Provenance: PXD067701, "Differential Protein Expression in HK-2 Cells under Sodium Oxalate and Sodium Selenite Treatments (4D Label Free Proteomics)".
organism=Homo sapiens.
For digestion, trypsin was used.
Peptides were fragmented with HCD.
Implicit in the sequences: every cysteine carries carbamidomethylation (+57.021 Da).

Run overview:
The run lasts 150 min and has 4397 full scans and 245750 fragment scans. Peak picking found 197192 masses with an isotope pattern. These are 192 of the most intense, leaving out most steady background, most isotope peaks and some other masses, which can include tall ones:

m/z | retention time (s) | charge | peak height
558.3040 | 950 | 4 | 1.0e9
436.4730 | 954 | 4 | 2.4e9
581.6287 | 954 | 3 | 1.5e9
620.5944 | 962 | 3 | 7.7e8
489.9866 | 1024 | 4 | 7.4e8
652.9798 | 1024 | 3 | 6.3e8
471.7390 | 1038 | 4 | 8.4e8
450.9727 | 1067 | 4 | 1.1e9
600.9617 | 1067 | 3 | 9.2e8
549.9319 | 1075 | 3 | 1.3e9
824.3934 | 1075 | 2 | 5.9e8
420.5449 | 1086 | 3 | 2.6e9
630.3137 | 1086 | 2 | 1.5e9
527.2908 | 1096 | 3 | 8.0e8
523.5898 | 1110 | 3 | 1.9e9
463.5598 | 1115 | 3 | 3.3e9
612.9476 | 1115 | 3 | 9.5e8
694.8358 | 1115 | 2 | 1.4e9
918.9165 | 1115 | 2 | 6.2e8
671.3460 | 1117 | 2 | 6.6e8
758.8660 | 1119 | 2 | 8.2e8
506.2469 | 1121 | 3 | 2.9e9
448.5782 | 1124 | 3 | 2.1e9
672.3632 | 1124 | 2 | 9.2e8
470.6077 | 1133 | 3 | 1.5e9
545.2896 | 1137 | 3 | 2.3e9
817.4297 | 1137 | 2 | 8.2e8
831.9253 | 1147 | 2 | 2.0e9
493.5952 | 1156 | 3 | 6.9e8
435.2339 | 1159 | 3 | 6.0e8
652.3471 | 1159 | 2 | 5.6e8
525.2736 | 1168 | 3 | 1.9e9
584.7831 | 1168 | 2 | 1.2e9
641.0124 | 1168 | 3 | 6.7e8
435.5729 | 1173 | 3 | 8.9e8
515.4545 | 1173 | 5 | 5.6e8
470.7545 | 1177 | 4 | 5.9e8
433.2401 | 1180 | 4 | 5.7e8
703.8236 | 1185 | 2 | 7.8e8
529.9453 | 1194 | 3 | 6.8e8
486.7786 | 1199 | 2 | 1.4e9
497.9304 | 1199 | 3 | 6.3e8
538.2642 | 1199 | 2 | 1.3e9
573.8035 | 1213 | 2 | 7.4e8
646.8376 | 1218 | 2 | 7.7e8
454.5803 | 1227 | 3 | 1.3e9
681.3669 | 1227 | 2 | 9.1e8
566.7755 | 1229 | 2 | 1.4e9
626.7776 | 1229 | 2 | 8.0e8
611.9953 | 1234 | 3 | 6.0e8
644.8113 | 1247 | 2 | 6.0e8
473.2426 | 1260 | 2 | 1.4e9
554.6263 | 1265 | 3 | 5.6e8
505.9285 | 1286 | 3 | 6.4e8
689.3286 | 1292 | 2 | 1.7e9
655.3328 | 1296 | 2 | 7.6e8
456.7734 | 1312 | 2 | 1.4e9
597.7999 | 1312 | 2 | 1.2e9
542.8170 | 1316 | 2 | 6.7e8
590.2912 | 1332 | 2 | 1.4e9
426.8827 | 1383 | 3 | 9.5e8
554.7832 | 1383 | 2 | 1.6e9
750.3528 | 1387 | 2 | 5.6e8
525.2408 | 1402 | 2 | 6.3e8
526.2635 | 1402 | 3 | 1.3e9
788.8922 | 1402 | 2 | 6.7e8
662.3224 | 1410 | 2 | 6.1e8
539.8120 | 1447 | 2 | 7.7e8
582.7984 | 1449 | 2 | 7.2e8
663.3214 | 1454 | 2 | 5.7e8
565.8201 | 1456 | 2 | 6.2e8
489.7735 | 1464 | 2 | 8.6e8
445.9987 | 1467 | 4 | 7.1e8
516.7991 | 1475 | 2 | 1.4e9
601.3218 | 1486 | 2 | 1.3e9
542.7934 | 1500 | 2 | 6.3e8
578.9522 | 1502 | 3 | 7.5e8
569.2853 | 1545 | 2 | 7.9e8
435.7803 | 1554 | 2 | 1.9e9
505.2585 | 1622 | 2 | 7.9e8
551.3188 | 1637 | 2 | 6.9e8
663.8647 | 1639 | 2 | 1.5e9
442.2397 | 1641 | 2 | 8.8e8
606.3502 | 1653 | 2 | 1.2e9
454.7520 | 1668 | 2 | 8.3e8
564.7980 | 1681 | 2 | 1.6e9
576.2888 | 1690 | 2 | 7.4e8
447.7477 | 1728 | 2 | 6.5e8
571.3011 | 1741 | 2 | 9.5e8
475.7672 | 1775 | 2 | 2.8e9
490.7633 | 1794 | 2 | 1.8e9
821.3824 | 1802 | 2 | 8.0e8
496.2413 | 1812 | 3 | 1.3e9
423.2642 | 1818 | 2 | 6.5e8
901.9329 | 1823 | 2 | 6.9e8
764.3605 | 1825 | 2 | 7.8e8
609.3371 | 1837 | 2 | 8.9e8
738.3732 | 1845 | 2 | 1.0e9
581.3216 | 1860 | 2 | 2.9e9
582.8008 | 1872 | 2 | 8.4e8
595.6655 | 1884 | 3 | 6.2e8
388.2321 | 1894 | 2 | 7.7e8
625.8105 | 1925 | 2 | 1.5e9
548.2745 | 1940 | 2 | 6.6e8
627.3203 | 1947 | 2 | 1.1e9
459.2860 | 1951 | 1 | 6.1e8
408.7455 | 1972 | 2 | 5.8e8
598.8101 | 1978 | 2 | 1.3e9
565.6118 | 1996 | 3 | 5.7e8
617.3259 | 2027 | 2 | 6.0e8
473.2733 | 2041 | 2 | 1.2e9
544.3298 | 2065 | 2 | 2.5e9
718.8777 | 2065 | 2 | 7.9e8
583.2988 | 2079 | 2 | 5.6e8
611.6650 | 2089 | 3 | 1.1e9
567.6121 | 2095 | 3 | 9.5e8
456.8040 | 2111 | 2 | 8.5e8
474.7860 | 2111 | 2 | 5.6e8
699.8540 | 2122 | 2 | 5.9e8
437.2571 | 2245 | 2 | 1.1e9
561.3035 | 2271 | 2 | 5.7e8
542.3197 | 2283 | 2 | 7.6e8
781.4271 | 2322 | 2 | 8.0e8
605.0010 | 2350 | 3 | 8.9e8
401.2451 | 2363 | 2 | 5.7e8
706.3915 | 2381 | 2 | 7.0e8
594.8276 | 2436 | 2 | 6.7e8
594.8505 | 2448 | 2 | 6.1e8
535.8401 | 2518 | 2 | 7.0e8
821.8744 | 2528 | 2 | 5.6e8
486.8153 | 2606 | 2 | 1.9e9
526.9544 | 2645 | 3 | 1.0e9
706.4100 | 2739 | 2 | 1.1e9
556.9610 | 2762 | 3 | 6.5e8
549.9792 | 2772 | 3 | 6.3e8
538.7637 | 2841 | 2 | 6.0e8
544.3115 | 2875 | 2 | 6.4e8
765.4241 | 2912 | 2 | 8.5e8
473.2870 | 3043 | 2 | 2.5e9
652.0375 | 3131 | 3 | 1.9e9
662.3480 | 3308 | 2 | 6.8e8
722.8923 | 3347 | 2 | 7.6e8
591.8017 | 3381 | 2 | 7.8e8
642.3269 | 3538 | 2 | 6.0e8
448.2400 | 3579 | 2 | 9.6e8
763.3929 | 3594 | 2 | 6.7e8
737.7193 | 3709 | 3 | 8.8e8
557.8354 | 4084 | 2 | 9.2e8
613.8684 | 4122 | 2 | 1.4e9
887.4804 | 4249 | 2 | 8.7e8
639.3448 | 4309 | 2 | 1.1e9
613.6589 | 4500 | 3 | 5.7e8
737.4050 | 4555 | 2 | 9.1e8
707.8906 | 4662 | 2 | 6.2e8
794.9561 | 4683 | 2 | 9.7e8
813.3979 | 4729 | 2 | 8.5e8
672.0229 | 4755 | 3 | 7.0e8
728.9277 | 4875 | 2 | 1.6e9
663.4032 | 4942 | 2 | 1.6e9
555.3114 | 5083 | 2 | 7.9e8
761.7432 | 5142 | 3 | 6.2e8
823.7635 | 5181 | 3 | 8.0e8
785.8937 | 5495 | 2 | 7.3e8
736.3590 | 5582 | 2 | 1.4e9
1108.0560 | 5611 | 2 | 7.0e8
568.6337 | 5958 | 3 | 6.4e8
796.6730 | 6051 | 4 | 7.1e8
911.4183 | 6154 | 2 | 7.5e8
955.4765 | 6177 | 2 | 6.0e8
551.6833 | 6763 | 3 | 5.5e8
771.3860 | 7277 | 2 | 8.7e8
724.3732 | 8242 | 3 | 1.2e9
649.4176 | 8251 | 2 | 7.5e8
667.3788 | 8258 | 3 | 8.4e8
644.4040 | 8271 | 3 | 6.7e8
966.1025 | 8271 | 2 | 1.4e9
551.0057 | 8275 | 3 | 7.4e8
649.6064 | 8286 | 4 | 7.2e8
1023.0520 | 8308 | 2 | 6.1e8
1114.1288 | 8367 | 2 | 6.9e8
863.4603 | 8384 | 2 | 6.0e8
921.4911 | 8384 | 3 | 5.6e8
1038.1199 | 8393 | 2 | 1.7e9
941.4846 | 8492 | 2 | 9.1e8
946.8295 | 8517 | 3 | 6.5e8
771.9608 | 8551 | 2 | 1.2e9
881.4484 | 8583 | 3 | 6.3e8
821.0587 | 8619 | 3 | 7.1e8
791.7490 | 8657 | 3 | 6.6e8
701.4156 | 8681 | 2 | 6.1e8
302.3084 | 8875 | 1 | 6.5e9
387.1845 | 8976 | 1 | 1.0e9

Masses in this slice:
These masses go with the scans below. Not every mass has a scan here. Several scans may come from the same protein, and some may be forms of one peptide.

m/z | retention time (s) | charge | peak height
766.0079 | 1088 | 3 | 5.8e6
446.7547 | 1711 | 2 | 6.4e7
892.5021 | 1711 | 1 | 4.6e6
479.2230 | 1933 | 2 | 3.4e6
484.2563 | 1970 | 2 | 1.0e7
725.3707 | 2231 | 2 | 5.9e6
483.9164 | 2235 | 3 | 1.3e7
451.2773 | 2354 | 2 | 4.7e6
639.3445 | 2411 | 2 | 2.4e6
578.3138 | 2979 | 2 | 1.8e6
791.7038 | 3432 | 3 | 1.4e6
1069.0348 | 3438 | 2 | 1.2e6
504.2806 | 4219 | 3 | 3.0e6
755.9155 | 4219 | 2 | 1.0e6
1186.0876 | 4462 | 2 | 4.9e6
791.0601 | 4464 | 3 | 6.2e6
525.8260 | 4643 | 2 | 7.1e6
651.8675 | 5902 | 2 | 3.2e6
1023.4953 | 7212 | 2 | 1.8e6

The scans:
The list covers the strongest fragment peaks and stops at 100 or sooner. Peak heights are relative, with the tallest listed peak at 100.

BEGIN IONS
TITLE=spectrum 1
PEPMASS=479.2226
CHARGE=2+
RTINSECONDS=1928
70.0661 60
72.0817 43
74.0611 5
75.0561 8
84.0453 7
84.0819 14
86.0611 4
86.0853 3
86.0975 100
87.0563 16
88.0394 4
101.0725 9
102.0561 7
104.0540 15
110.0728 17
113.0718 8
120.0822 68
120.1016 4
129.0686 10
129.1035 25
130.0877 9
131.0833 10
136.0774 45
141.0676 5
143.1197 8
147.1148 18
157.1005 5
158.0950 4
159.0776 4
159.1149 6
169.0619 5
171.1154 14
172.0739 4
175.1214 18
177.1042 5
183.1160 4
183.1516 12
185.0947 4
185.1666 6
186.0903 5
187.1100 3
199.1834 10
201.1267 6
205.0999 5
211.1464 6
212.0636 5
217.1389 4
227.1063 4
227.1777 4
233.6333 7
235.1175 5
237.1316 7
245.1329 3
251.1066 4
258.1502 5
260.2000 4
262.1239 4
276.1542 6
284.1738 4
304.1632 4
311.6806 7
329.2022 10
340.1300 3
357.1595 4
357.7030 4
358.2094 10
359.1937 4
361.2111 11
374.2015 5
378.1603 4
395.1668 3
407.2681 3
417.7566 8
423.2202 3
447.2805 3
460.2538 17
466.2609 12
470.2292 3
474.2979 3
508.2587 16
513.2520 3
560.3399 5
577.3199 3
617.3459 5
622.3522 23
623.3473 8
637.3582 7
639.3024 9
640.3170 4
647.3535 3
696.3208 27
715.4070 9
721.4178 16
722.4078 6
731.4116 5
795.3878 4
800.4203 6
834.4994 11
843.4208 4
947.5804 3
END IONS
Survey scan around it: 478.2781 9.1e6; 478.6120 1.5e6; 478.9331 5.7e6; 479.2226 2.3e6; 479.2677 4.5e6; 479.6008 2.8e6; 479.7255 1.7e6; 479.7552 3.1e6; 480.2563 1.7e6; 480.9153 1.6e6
Shortlist:
* GGFGMGFER (prob. 0.85)
* another sequence or form (prob. 0.15)
Explained peaks: 84.0453 = immonium E-H2O | 87.0563 = a2 | 102.0561 = immonium E | 104.0540 = immonium M | 120.0822 = immonium F | 158.0950 = y1-NH3 | 175.1214 = y1 | 262.1239 = b3 | 304.1632 = y2 | 508.2587 = y4 | 639.3024 = y5 | 696.3208 = y6

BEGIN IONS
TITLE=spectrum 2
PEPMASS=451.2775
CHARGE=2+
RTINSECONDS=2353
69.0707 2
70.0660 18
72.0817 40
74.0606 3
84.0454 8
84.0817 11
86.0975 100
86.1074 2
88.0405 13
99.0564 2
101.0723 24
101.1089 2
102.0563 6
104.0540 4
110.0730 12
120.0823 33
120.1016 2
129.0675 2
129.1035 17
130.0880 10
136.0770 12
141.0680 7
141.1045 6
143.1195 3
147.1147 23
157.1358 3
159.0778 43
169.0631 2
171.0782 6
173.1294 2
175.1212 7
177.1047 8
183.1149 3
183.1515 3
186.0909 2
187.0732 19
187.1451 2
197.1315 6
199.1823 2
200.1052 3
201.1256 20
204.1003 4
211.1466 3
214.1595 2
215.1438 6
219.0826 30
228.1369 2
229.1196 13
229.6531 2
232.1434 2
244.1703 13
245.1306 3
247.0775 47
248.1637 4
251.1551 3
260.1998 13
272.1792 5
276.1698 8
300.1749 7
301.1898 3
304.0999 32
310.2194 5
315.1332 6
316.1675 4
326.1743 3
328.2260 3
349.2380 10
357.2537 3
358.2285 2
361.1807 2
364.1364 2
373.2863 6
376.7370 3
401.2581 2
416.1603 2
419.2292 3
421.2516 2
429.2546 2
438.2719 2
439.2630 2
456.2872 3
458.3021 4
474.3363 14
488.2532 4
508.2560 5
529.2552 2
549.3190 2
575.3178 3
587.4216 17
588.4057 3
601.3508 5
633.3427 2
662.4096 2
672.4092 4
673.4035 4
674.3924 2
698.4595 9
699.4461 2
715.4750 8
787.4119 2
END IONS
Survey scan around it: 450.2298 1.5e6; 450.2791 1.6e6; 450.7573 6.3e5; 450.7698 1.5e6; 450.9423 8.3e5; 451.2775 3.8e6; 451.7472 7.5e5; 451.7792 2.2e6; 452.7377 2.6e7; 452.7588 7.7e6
Shortlist:
* DAQITLLK (prob. 0.99)
Explained peaks: 74.0606 = immonium T | 84.0454 = immonium Q-NH3 | 84.0817 = immonium K-NH3 | 86.0975 = immonium L/I | 88.0405 = a1 | 101.0723 = immonium Q | 101.1089 = immonium K | 129.1035 = y1-H2O | 130.0880 = y1-NH3 | 147.1147 = y1 | 159.0778 = a2 | 169.0631 = b2-H2O | 187.0732 = b2 | 260.1998 = y2 | 315.1332 = b3 | 328.2260 = int(ITL) | 349.2380 = y6-H2O(2+) | 373.2863 = y3 | 456.2872 = int(QITL) | 474.3363 = y4 | 587.4216 = y5 | 698.4595 = y6-NH3 | 715.4750 = y6

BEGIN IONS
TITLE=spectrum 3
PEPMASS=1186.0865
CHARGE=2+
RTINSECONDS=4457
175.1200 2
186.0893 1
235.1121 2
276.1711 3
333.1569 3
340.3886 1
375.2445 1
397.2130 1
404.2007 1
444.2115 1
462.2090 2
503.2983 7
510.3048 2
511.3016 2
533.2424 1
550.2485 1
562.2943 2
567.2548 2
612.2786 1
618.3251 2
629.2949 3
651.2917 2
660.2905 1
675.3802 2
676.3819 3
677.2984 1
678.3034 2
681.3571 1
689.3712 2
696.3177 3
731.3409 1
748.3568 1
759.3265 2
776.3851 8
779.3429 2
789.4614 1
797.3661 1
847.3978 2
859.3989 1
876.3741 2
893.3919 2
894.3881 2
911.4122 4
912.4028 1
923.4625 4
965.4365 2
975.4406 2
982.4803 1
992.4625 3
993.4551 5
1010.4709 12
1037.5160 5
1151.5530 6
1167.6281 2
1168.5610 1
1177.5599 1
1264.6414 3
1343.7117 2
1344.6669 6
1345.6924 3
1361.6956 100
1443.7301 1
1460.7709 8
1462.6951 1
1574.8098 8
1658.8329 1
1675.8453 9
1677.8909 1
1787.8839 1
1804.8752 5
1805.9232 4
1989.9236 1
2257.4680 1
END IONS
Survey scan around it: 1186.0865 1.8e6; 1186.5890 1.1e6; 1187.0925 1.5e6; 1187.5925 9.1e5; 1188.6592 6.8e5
Shortlist:
* YAFGQETNVPLNNFSADQVTR (prob. 0.99)
Explained peaks: 175.1200 = y1 | 186.0893 = int(GQ) | 235.1121 = b2 | 276.1711 = y2 | 333.1569 = int(FGQ) | 375.2445 = y3 | 444.2115 = int(ETNV) | 503.2983 = y4 | 567.2548 = b5 | 618.3251 = y5 | 678.3034 = b6-H2O | 681.3571 = y12(2+) | 689.3712 = y6 | 696.3177 = b6 | 776.3851 = y7 | 779.3429 = b7-H2O | 797.3661 = b7 | 893.3919 = b8-H2O | 894.3881 = b8-NH3 | 911.4122 = b8 | 923.4625 = y8 | 992.4625 = b9-H2O | 993.4551 = b9-NH3 | 1010.4709 = b9 | 1037.5160 = y9 | 1151.5530 = y10 | 1177.5599 = prec-NH3(2+) | 1264.6414 = y11 | 1344.6669 = y12-NH3 | 1361.6956 = y12 | 1443.7301 = y13-NH3 | 1460.7709 = y13 | 1574.8098 = y14 | 1658.8329 = y15-NH3 | 1675.8453 = y15 | 1787.8839 = y16-NH3 | 1804.8752 = y16 | 1989.9236 = y18

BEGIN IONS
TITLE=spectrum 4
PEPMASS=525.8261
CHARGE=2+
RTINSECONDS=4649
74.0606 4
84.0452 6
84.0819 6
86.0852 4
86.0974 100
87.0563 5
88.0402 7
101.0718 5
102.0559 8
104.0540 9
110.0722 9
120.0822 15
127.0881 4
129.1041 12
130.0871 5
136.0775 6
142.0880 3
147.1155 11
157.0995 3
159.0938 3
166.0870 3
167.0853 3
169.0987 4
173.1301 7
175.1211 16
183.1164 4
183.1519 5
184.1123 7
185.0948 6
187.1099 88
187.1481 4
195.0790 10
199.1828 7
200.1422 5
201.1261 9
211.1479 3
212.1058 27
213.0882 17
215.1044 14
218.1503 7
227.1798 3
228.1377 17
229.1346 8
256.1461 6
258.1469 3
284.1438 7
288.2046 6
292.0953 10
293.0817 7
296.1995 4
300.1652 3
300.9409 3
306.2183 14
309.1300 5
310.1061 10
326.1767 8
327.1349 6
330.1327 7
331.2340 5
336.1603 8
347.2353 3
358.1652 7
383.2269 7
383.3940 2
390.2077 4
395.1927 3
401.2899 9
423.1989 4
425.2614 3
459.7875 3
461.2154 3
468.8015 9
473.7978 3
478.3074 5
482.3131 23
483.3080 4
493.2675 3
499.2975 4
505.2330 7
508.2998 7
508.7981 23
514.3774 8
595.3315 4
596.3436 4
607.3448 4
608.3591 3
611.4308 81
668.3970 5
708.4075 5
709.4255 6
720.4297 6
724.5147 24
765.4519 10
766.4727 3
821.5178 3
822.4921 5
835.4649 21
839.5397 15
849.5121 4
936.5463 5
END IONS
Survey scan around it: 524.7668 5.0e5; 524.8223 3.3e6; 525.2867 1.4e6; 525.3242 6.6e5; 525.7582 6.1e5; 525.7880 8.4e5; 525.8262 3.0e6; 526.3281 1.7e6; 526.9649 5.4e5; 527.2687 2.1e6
Shortlist:
* NPDLPILIR (prob. 0.99)
Explained peaks: 86.0974 = immonium L/I | 87.0563 = a1 | 88.0402 = immonium D | 175.1211 = y1 | 184.1123 = a2 | 195.0790 = b2-NH3 | 212.1058 = b2 | 288.2046 = y2 | 306.2183 = y5(2+) | 310.1061 = b3-NH3 | 326.1767 = int(PDL) | 327.1349 = b3 | 401.2899 = y3 | 423.1989 = b4-NH3 | 459.7875 = y8-H2O(2+) | 468.8015 = y8(2+) | 514.3774 = y4 | 611.4308 = y5 | 724.5147 = y6 | 821.5178 = y7-H2O | 839.5397 = y7

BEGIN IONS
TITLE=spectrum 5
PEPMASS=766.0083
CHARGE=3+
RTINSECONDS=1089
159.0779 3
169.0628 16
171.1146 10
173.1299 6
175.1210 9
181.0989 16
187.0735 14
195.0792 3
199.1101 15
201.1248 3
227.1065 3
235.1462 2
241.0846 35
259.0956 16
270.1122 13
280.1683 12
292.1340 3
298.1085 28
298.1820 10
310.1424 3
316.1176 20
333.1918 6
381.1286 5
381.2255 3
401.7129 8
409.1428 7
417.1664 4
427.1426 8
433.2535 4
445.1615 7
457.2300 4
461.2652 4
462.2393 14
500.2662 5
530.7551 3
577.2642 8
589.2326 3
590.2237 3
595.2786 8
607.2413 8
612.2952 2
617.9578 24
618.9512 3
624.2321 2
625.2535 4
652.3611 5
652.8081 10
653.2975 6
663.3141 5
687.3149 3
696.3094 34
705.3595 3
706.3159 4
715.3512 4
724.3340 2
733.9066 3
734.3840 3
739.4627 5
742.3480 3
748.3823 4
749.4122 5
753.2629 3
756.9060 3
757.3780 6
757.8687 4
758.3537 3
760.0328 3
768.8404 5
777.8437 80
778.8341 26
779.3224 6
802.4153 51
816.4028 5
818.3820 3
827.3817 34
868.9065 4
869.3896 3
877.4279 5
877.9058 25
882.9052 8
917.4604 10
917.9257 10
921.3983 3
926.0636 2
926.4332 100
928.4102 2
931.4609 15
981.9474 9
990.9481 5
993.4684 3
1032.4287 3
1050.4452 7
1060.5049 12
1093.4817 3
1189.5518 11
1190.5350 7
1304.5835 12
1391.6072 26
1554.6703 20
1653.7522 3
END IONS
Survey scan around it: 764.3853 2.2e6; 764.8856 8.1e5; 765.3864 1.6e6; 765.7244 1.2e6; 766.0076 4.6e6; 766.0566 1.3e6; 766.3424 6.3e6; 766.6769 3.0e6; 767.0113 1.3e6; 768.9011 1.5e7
Shortlist:
* EGEEPTVYSDEEEPKDESAR (prob. 0.99)
Explained peaks: 159.0779 = a2 | 169.0628 = b2-H2O | 171.1146 = int(PT-CO) | 173.1299 = int(TV-CO) | 175.1210 = y1 | 181.0989 = int(PT-H2O) | 187.0735 = b2 | 199.1101 = int(PT) | 201.1248 = int(TV) | 227.1065 = int(EP) | 241.0846 = int(EE-H2O) | 259.0956 = int(EE) | 280.1683 = int(PTV-H2O) | 298.1085 = b3-H2O | 298.1820 = int(PTV) | 316.1176 = b3 | 333.1918 = y3 | 401.7129 = y7(2+) | 417.1664 = a4 | 445.1615 = b4 | 457.2300 = y8-H2O(2+) | 462.2393 = y4 | 530.7551 = y9(2+) | 577.2642 = y5 | 595.2786 = y10(2+) | 625.2535 = b6-H2O | 696.3094 = y12(2+) | 705.3595 = y6 | 724.3340 = b7-H2O | 768.8404 = y13-H2O(2+) | 777.8437 = y13(2+) | 802.4153 = y7 | 818.3820 = y14-H2O(2+) | 827.3817 = y14(2+) | 868.9065 = y15-H2O(2+) | 869.3896 = y15-NH3(2+) | 877.9058 = y15(2+) | 917.9257 = y16-NH3(2+) | 926.4332 = y16(2+) | 931.4609 = y8 | 981.9474 = y17-H2O(2+) | 990.9481 = y17(2+) | 1060.5049 = y9 | 1189.5518 = y10 | 1304.5835 = y11 | 1391.6072 = y12 | 1554.6703 = y13 | 1653.7522 = y14

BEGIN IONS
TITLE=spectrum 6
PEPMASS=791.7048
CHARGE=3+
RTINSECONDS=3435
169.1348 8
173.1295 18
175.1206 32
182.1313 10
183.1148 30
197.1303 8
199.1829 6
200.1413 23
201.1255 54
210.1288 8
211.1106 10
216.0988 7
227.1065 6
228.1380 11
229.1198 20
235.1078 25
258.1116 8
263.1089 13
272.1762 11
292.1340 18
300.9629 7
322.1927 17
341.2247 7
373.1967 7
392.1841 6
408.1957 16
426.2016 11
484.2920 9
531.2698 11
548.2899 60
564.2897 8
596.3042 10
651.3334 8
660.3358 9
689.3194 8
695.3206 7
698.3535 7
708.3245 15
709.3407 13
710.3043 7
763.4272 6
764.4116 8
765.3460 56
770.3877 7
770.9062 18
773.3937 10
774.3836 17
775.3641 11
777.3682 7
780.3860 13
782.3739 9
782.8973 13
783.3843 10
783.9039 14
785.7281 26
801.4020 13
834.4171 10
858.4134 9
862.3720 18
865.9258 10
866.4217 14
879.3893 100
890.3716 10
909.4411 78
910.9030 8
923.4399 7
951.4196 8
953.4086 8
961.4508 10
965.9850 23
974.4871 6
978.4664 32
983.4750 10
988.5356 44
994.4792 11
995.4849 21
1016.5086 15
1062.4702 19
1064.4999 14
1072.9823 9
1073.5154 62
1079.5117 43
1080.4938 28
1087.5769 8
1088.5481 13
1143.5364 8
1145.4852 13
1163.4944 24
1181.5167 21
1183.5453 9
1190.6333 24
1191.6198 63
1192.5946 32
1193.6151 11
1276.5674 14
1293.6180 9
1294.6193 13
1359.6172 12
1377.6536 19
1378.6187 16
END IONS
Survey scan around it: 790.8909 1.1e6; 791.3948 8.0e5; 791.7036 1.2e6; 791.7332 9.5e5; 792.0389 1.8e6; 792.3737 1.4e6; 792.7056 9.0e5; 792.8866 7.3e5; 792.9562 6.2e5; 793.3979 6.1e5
Shortlist:
* EVYQYMHETITVNGCPEFR (prob. 0.99)
Explained peaks: 175.1206 = y1 | 201.1255 = a2 | 211.1106 = b2-H2O | 229.1198 = b2 | 322.1927 = y2 | 392.1841 = b3 | 531.2698 = y4-NH3 | 548.2899 = y4 | 689.3194 = b11-H2O(2+) | 708.3245 = y5 | 765.3460 = y6 | 780.3860 = y13(2+) | 862.3720 = y7-NH3 | 879.3893 = y7 | 951.4196 = b7 | 953.4086 = b16-NH3(2+) | 961.4508 = y8-NH3 | 978.4664 = y8 | 1062.4702 = y9-NH3 | 1064.4999 = y17-NH3(2+) | 1072.9823 = y17(2+) | 1079.5117 = y9 | 1163.4944 = b9-H2O | 1181.5167 = b9 | 1192.5946 = y10 | 1276.5674 = b10-H2O | 1293.6180 = y11 | 1294.6193 = b10 | 1377.6536 = b11-H2O | 1378.6187 = b11-NH3

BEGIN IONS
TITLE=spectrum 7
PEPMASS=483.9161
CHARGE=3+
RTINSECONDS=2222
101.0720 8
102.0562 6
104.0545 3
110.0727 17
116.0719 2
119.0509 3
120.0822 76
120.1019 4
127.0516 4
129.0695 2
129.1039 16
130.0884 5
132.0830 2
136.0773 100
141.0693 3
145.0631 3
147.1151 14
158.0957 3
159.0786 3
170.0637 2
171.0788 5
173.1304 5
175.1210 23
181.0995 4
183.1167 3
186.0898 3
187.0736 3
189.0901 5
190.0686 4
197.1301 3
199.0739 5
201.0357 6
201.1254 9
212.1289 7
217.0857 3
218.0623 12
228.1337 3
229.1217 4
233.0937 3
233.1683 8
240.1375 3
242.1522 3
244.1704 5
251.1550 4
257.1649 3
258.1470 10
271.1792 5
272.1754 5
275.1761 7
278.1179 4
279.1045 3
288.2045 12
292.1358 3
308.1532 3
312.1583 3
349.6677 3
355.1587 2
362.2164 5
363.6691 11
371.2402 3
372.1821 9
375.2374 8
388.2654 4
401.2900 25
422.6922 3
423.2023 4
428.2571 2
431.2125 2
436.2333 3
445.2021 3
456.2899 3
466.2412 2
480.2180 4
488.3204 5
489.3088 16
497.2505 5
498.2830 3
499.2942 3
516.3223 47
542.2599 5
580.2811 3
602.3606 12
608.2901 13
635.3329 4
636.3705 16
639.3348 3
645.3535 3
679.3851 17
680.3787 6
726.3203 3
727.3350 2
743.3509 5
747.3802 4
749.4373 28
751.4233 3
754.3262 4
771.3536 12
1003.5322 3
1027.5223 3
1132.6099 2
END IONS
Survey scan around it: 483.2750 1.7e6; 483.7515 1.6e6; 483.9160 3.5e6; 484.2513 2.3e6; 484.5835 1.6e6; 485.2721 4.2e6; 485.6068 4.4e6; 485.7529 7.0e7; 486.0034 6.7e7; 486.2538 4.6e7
Shortlist:
* GDIHGQYYDLLR (prob. 0.99)
Explained peaks: 101.0720 = immonium Q | 110.0727 = immonium H | 136.0773 = immonium Y | 145.0631 = a2 | 158.0957 = y1-NH3 | 175.1210 = y1 | 258.1470 = a3 | 271.1792 = y2-NH3 | 288.2045 = y2 | 401.2900 = y3 | 423.2023 = b4 | 436.2333 = int(IHGQ) | 480.2180 = b5 | 499.2942 = y4-NH3 | 516.3223 = y4 | 608.2901 = b6 | 639.3348 = y10(2+) | 679.3851 = y5 | 743.3509 = a7 | 754.3262 = b7-NH3 | 771.3536 = b7 | 1027.5223 = y8

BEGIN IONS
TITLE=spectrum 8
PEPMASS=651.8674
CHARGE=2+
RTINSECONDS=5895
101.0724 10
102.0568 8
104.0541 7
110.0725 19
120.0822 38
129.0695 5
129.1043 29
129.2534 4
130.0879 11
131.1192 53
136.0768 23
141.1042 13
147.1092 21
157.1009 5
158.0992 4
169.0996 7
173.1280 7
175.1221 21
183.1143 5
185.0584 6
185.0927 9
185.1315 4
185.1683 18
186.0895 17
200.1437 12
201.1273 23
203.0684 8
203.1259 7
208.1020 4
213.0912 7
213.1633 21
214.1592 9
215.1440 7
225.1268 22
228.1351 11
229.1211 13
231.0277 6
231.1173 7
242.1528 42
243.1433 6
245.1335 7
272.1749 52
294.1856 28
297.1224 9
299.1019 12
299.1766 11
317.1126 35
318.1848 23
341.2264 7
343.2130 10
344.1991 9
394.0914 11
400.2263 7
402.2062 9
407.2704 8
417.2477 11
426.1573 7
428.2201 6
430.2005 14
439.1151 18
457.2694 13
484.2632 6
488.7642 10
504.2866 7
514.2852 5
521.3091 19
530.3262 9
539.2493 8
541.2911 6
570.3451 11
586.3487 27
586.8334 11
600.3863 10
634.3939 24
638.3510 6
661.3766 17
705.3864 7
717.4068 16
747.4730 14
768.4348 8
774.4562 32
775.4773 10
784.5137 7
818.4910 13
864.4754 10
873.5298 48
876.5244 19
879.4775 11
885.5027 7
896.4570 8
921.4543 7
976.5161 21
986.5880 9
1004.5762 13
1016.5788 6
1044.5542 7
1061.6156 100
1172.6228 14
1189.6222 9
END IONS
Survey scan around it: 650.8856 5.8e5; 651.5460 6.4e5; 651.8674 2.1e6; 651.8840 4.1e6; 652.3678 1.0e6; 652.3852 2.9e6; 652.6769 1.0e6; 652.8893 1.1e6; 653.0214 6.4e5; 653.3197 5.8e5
Shortlist:
* DSNIVIMLVGNK (prob. 0.99)
Explained peaks: 104.0541 = immonium M | 129.1043 = y1-H2O | 130.0879 = y1-NH3 | 185.0584 = b2-H2O | 203.0684 = b2 | 299.1019 = b3-H2O | 317.1126 = b3 | 318.1848 = y3 | 400.2263 = y4-NH3 | 417.2477 = y4 | 430.2005 = b4 | 530.3262 = y5 | 661.3766 = y6 | 774.4562 = y7 | 873.5298 = y8

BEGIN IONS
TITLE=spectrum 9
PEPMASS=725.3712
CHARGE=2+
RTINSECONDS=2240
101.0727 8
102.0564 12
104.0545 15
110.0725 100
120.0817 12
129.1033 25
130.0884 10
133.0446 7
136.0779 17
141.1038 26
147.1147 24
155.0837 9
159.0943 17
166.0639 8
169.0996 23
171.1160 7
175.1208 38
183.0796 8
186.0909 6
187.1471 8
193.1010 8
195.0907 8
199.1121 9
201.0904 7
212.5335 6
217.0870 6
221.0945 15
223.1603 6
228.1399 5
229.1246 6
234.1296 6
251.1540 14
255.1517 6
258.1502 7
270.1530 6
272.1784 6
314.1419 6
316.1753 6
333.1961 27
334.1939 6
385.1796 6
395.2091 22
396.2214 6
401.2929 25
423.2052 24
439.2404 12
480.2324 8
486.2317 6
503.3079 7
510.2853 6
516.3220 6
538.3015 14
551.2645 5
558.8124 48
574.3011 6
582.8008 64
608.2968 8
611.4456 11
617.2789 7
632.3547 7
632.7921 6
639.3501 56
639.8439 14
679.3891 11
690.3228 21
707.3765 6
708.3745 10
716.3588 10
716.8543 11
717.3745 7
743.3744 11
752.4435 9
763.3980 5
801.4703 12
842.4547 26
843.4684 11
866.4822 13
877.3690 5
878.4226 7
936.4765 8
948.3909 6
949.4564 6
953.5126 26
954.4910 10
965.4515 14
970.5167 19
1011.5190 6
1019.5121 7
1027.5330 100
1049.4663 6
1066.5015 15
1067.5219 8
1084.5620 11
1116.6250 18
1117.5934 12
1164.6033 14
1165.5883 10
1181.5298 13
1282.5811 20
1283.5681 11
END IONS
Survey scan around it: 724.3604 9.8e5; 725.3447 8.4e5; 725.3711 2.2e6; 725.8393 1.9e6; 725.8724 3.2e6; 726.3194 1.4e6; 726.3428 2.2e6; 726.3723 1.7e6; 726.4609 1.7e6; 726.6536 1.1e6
The same neutral mass as scan 7, at another charge and at about the same time. Shared peaks include scan 7's b4, y1, y3, y4, y5, y8 and y10(2+).
Shortlist:
* GDIHGQYYDLLR (prob. 0.99)
Explained peaks: 101.0727 = immonium Q | 110.0725 = immonium H | 136.0779 = immonium Y | 175.1208 = y1 | 258.1502 = a3 | 395.2091 = a4 | 401.2929 = y3 | 423.2052 = b4 | 480.2324 = b5 | 516.3220 = y4 | 582.8008 = y9(2+) | 639.3501 = y10(2+) | 679.3891 = y5 | 716.3588 = prec-H2O(2+) | 716.8543 = prec-NH3(2+) | 842.4547 = y6 | 970.5167 = y7 | 1027.5330 = y8 | 1164.6033 = y9

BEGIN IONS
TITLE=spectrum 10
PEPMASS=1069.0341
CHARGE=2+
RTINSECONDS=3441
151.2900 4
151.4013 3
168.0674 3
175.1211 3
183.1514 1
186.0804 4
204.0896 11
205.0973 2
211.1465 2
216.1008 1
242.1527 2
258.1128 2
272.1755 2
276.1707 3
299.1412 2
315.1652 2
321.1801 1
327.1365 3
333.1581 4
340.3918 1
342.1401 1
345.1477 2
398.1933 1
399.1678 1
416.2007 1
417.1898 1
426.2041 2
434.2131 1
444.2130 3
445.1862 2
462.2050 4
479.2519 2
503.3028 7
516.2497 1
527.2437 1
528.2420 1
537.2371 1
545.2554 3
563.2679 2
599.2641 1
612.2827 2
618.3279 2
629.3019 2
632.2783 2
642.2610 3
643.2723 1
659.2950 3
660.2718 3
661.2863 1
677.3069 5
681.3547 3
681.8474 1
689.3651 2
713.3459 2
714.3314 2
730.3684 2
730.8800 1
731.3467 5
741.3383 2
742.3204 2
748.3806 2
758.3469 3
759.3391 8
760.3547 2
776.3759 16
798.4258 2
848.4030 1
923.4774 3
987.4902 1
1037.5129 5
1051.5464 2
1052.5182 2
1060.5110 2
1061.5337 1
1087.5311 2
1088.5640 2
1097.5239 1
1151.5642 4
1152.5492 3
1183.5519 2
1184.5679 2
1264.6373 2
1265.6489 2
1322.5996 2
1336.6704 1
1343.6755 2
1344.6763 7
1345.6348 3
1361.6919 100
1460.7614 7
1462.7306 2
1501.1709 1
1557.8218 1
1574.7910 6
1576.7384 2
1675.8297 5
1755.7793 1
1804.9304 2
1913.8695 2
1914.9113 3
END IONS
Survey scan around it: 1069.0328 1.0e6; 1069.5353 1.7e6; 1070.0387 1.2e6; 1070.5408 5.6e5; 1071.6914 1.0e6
Compared with scan 3, the neutral mass is about 234.10 Da lighter. Recurring here: that scan's y9, y10, y11, y12, y12(2+), y13, y14 and y15. Moved by the same mass: scan 3's b5 to 333.1581 (b3 here), b6 to 462.2050 (b4 here), b8 to 677.3069 (b6 here).
Shortlist:
* FGQETNVPLNNFSADQVTR (prob. 0.99)
Explained peaks: 175.1211 = y1 | 183.1514 = int(PL-CO) | 205.0973 = b2 | 211.1465 = int(PL) | 216.1008 = int(TN) | 258.1128 = int(QE) | 276.1707 = y2 | 333.1581 = b3 | 444.2130 = int(ETNV) | 462.2050 = b4 | 503.3028 = y4 | 618.3279 = y5 | 659.2950 = b6-H2O | 660.2718 = b6-NH3 | 677.3069 = b6 | 681.3547 = y12(2+) | 689.3651 = y6 | 730.8800 = y13(2+) | 758.3469 = b7-H2O | 759.3391 = b7-NH3 | 776.3759 = y7 | 923.4774 = y8 | 1037.5129 = y9 | 1060.5110 = prec-NH3(2+) | 1151.5642 = y10 | 1264.6373 = y11 | 1265.6489 = y11 iso1 | 1343.6755 = y12-H2O | 1344.6763 = y12-NH3 | 1361.6919 = y12 | 1460.7614 = y13 | 1574.7910 = y14 | 1675.8297 = y15 | 1804.9304 = y16 | 1914.9113 = y17-H2O

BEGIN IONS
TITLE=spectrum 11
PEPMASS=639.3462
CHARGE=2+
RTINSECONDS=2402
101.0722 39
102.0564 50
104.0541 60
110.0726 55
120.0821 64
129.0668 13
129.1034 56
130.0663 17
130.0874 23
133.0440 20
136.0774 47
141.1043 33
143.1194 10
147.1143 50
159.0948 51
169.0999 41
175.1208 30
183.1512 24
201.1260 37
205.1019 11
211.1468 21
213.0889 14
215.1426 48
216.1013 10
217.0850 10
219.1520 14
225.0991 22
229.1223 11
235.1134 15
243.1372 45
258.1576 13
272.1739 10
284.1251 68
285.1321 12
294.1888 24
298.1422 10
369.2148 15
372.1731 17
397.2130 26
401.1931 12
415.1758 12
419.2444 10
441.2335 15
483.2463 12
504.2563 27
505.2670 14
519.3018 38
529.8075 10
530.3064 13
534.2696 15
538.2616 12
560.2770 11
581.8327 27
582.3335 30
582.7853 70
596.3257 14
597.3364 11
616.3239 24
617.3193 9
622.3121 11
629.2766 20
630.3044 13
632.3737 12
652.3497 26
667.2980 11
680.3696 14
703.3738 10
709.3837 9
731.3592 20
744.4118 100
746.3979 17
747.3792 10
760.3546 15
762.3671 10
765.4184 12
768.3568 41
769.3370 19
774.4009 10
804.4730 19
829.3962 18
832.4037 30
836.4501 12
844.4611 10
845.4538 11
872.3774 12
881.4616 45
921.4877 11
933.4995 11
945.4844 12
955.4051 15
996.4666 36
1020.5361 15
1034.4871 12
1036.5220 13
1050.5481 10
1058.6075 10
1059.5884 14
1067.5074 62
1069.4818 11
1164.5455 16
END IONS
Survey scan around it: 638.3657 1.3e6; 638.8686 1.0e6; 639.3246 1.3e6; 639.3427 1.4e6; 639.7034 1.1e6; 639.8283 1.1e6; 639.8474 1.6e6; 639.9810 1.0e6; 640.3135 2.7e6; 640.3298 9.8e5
Shortlist: no reliable match

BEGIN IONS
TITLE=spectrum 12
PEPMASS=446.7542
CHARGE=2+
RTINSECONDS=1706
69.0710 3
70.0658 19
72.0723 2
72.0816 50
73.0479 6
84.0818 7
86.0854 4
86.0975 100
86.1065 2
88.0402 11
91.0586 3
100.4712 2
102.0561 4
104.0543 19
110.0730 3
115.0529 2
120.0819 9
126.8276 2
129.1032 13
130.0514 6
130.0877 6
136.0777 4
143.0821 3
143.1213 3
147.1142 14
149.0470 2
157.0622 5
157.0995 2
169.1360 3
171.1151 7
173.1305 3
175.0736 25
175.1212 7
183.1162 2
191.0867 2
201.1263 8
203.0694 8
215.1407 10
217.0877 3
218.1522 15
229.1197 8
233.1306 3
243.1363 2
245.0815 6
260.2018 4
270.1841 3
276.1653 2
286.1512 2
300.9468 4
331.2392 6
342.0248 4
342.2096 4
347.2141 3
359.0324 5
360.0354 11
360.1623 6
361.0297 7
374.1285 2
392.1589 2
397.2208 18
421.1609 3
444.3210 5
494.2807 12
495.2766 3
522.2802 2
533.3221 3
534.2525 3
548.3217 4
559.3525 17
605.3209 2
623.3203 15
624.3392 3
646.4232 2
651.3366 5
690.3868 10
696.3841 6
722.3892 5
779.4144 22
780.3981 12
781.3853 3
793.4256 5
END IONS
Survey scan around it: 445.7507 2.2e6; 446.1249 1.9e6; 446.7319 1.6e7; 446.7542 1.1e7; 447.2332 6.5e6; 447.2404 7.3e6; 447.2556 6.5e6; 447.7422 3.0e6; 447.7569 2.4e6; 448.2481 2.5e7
Shortlist:
* IGVEFATR (prob. 0.85)
* another sequence or form (prob. 0.15)
Explained peaks: 72.0816 = immonium V | 86.0975 = immonium L/I | 102.0561 = immonium E | 120.0819 = immonium F | 143.1213 = a2 | 171.1151 = b2 | 175.1212 = y1 | 270.1841 = b3 | 276.1653 = y2 | 347.2141 = y3 | 494.2807 = y4 | 605.3209 = y5-H2O | 623.3203 = y5 | 722.3892 = y6 | 779.4144 = y7

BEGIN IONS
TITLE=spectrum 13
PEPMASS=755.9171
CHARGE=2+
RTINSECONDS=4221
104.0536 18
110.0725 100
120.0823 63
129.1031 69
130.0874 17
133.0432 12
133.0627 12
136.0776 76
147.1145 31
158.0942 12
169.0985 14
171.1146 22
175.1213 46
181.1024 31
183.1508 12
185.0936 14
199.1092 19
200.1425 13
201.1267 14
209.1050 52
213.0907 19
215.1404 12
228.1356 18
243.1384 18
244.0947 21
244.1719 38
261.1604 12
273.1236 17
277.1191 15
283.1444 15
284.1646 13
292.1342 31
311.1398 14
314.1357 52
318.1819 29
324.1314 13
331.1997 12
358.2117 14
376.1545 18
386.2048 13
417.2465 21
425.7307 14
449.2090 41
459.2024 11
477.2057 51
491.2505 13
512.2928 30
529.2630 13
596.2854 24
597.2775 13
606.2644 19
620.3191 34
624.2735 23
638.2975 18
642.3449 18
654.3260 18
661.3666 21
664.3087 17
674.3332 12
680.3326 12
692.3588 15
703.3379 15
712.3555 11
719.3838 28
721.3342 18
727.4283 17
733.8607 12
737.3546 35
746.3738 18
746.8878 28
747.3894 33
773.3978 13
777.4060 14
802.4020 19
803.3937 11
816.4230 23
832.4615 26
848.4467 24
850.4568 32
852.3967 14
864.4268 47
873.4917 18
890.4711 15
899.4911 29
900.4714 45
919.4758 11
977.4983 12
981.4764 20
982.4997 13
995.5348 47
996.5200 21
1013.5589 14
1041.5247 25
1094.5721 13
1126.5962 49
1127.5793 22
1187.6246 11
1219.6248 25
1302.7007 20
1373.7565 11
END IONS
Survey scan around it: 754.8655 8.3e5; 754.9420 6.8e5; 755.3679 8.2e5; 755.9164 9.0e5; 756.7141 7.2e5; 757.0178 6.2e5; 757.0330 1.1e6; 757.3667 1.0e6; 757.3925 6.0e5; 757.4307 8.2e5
Compared with scan 8, the neutral mass is about 208.10 Da heavier. The peaks in common include that scan's y3, y4 and y6. Shifted by that mass: that scan's b4 to 638.2975 (b6 here).
Shortlist:
* HADSNIVIMLVGNK (prob. 0.99)
Explained peaks: 104.0536 = immonium M | 110.0725 = immonium H | 129.1031 = y1-H2O | 130.0874 = y1-NH3 | 147.1145 = y1 | 209.1050 = b2 | 261.1604 = y2 | 318.1819 = y3 | 324.1314 = b3 | 417.2465 = y4 | 425.7307 = b8(2+) | 491.2505 = b9(2+) | 638.2975 = b6 | 661.3666 = y6 | 674.3332 = b13-NH3(2+) | 737.3546 = b7 | 746.8878 = prec-H2O(2+) | 747.3894 = prec-NH3(2+) | 850.4568 = b8 | 981.4764 = b9 | 1094.5721 = b10 | 1302.7007 = y12 | 1373.7565 = y13

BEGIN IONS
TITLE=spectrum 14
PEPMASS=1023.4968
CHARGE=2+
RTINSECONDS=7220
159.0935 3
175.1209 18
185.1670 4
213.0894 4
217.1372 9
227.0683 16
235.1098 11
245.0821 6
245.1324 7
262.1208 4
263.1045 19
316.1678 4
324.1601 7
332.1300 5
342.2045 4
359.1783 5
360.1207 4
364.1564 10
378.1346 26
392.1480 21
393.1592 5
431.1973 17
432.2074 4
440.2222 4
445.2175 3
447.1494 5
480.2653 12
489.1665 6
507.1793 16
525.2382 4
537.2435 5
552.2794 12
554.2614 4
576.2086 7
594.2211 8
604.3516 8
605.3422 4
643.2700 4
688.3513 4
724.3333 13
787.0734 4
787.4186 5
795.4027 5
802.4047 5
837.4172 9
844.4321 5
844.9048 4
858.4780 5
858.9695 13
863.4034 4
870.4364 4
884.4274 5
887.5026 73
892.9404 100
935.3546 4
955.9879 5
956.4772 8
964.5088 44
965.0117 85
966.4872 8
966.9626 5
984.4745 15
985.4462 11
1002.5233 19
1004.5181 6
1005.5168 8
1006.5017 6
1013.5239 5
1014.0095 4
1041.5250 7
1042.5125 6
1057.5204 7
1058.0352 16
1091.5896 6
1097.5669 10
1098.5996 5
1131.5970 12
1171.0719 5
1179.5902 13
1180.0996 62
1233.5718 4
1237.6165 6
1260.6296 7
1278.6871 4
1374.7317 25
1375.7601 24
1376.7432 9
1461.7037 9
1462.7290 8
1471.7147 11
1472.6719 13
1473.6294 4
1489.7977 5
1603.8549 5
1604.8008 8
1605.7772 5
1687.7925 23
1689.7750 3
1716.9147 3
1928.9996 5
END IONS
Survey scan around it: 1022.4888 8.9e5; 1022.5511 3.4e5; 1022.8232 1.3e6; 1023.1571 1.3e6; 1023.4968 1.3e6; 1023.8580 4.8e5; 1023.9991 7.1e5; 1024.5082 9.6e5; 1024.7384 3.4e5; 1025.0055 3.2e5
Shortlist:
* GGFPPESNYLFLGDYVDR (prob. 0.99)
Explained peaks: 175.1209 = y1 | 262.1208 = b3 | 324.1601 = int(PPE) | 359.1783 = b4 | 552.2794 = y4 | 724.3333 = y6 | 837.4172 = y7 | 884.4274 = y15-NH3(2+) | 892.9404 = y15(2+) | 966.4872 = y8-H2O | 984.4745 = y8 | 1097.5669 = y9 | 1260.6296 = y10 | 1461.7037 = y12 | 1687.7925 = y14

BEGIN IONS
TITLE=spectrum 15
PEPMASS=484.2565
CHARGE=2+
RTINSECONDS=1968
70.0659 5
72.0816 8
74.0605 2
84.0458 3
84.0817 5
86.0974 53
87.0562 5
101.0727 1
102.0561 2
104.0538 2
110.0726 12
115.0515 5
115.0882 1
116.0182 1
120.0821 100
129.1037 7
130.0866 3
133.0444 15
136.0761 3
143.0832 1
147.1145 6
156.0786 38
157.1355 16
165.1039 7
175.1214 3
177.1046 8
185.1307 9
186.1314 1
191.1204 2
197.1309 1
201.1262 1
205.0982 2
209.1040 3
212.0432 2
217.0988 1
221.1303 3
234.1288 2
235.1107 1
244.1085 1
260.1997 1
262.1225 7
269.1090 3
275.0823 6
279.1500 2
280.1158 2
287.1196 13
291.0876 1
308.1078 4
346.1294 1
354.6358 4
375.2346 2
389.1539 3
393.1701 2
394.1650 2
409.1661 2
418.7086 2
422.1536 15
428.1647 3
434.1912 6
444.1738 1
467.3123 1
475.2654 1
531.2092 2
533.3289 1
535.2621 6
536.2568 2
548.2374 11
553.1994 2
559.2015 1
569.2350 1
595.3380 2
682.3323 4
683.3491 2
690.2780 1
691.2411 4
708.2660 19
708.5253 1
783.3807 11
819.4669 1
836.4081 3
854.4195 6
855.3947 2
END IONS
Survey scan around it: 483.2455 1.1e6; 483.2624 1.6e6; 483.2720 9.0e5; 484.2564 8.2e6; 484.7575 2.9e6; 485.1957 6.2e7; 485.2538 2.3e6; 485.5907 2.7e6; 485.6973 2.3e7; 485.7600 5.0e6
Shortlist:
* LATFCLDK (prob. 0.80)
* another sequence or form (prob. 0.20)
Explained peaks: 74.0605 = immonium T | 84.0817 = immonium K-NH3 | 86.0974 = immonium L/I | 120.0821 = immonium F | 129.1037 = y1-H2O | 130.0866 = y1-NH3 | 133.0444 = immonium C(cam) | 147.1145 = y1 | 157.1355 = a2 | 185.1307 = b2 | 280.1158 = int(FC-CO) | 308.1078 = int(FC) | 389.1539 = int(CLD) | 418.7086 = y7-H2O(2+) | 535.2621 = y4 | 682.3323 = y5 | 783.3807 = y6 | 836.4081 = y7-H2O | 854.4195 = y7

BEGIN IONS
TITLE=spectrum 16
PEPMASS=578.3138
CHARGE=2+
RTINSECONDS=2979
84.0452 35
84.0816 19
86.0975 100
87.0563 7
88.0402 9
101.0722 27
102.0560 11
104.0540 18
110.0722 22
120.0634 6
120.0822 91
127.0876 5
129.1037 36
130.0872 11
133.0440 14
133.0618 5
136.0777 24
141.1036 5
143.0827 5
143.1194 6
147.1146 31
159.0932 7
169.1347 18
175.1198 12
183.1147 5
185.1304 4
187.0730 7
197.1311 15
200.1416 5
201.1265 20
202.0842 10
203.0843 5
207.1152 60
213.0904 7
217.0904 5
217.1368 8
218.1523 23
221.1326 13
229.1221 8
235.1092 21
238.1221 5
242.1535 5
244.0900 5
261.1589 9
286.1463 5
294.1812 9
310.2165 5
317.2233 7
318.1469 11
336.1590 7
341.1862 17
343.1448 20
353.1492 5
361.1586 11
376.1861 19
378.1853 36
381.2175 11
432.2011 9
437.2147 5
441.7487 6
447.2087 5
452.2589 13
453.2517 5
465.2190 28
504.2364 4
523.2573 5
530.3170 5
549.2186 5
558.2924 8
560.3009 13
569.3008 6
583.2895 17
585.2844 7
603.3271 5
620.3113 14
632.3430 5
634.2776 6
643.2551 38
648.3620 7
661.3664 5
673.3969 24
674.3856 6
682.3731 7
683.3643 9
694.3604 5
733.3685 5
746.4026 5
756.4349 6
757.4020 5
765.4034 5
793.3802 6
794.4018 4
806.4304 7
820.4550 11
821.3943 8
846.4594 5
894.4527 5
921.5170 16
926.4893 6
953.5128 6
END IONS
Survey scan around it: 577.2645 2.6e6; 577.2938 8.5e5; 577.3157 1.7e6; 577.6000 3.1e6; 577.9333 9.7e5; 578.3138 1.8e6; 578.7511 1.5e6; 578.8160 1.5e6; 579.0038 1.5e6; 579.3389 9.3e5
Shortlist:
* SFTFGAEVVAK (prob. 0.99)
Explained peaks: 84.0452 = immonium E-H2O | 84.0816 = immonium K-NH3 | 102.0560 = immonium E | 120.0822 = immonium F | 129.1037 = y1-H2O | 130.0872 = y1-NH3 | 147.1146 = y1 | 200.1416 = y2-H2O | 201.1265 = y2-NH3 | 207.1152 = a2 | 218.1523 = y2 | 235.1092 = b2 | 317.2233 = y3 | 318.1469 = b3-H2O | 336.1590 = b3 | 452.2589 = y9-H2O(2+) | 465.2190 = b4-H2O | 569.3008 = prec-H2O(2+) | 673.3969 = y7 | 820.4550 = y8 | 821.3943 = b8-H2O | 921.5170 = y9

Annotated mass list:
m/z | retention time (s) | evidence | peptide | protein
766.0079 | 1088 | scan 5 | EGEEPTVYSDEEEPKDESAR | PGRMC1
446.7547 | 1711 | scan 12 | IGVEFATR | RAB11B (or a close relative)
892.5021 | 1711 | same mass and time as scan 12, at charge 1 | IGVEFATR | RAB11B (or a close relative)
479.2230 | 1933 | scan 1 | GGFGMGFER | NARS2
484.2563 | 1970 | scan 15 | LATFCLDK (uncertain) | PGRMC1 (or a close relative), if the peptide is right
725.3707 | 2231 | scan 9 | GDIHGQYYDLLR | PPP1CA (or a close relative)
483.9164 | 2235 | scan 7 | GDIHGQYYDLLR | PPP1CA (or a close relative)
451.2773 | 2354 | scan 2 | DAQITLLK | SNX2
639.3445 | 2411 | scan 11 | no label | -
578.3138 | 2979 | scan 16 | SFTFGAEVVAK | PPP1CA (or a close relative)
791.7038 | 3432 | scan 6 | EVYQYMHETITVNGCPEFR | LIN7A
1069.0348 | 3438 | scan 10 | FGQETNVPLNNFSADQVTR | NDUFA2
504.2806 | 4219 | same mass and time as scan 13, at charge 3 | HADSNIVIMLVGNK | RAB11B (or a close relative)
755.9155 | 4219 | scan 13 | HADSNIVIMLVGNK | RAB11B (or a close relative)
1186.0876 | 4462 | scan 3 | YAFGQETNVPLNNFSADQVTR | NDUFA2
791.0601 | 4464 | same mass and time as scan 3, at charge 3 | YAFGQETNVPLNNFSADQVTR | NDUFA2
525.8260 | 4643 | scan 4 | NPDLPILIR | NDUFA2
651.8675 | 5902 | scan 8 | DSNIVIMLVGNK | RAB11B (or a close relative)
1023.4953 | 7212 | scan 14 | GGFPPESNYLFLGDYVDR | PPP1CA (or a close relative)

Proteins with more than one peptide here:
- Scans 3, 4 and 10: 3 peptides of NADH dehydrogenase [ubiquinone] 1 alpha subcomplex subunit 2 (NDUFA2, O43678). These scans cover residues 48-56 and 69-89 of its 99 residues.
- Scans 7, 9, 14 and 16: 3 peptides of Serine/threonine-protein phosphatase PP1-alpha catalytic subunit (PPP1CA, P62136). These scans cover residues 63-74, 79-96 and 224-234 of its 330 residues. Each could also come from a close relative.
- Scans 8, 12 and 13: 3 peptides of Ras-related protein Rab-11B (RAB11B, Q15907). These scans cover residues 44-51 and 112-125 of its 218 residues. Each could also come from a close relative.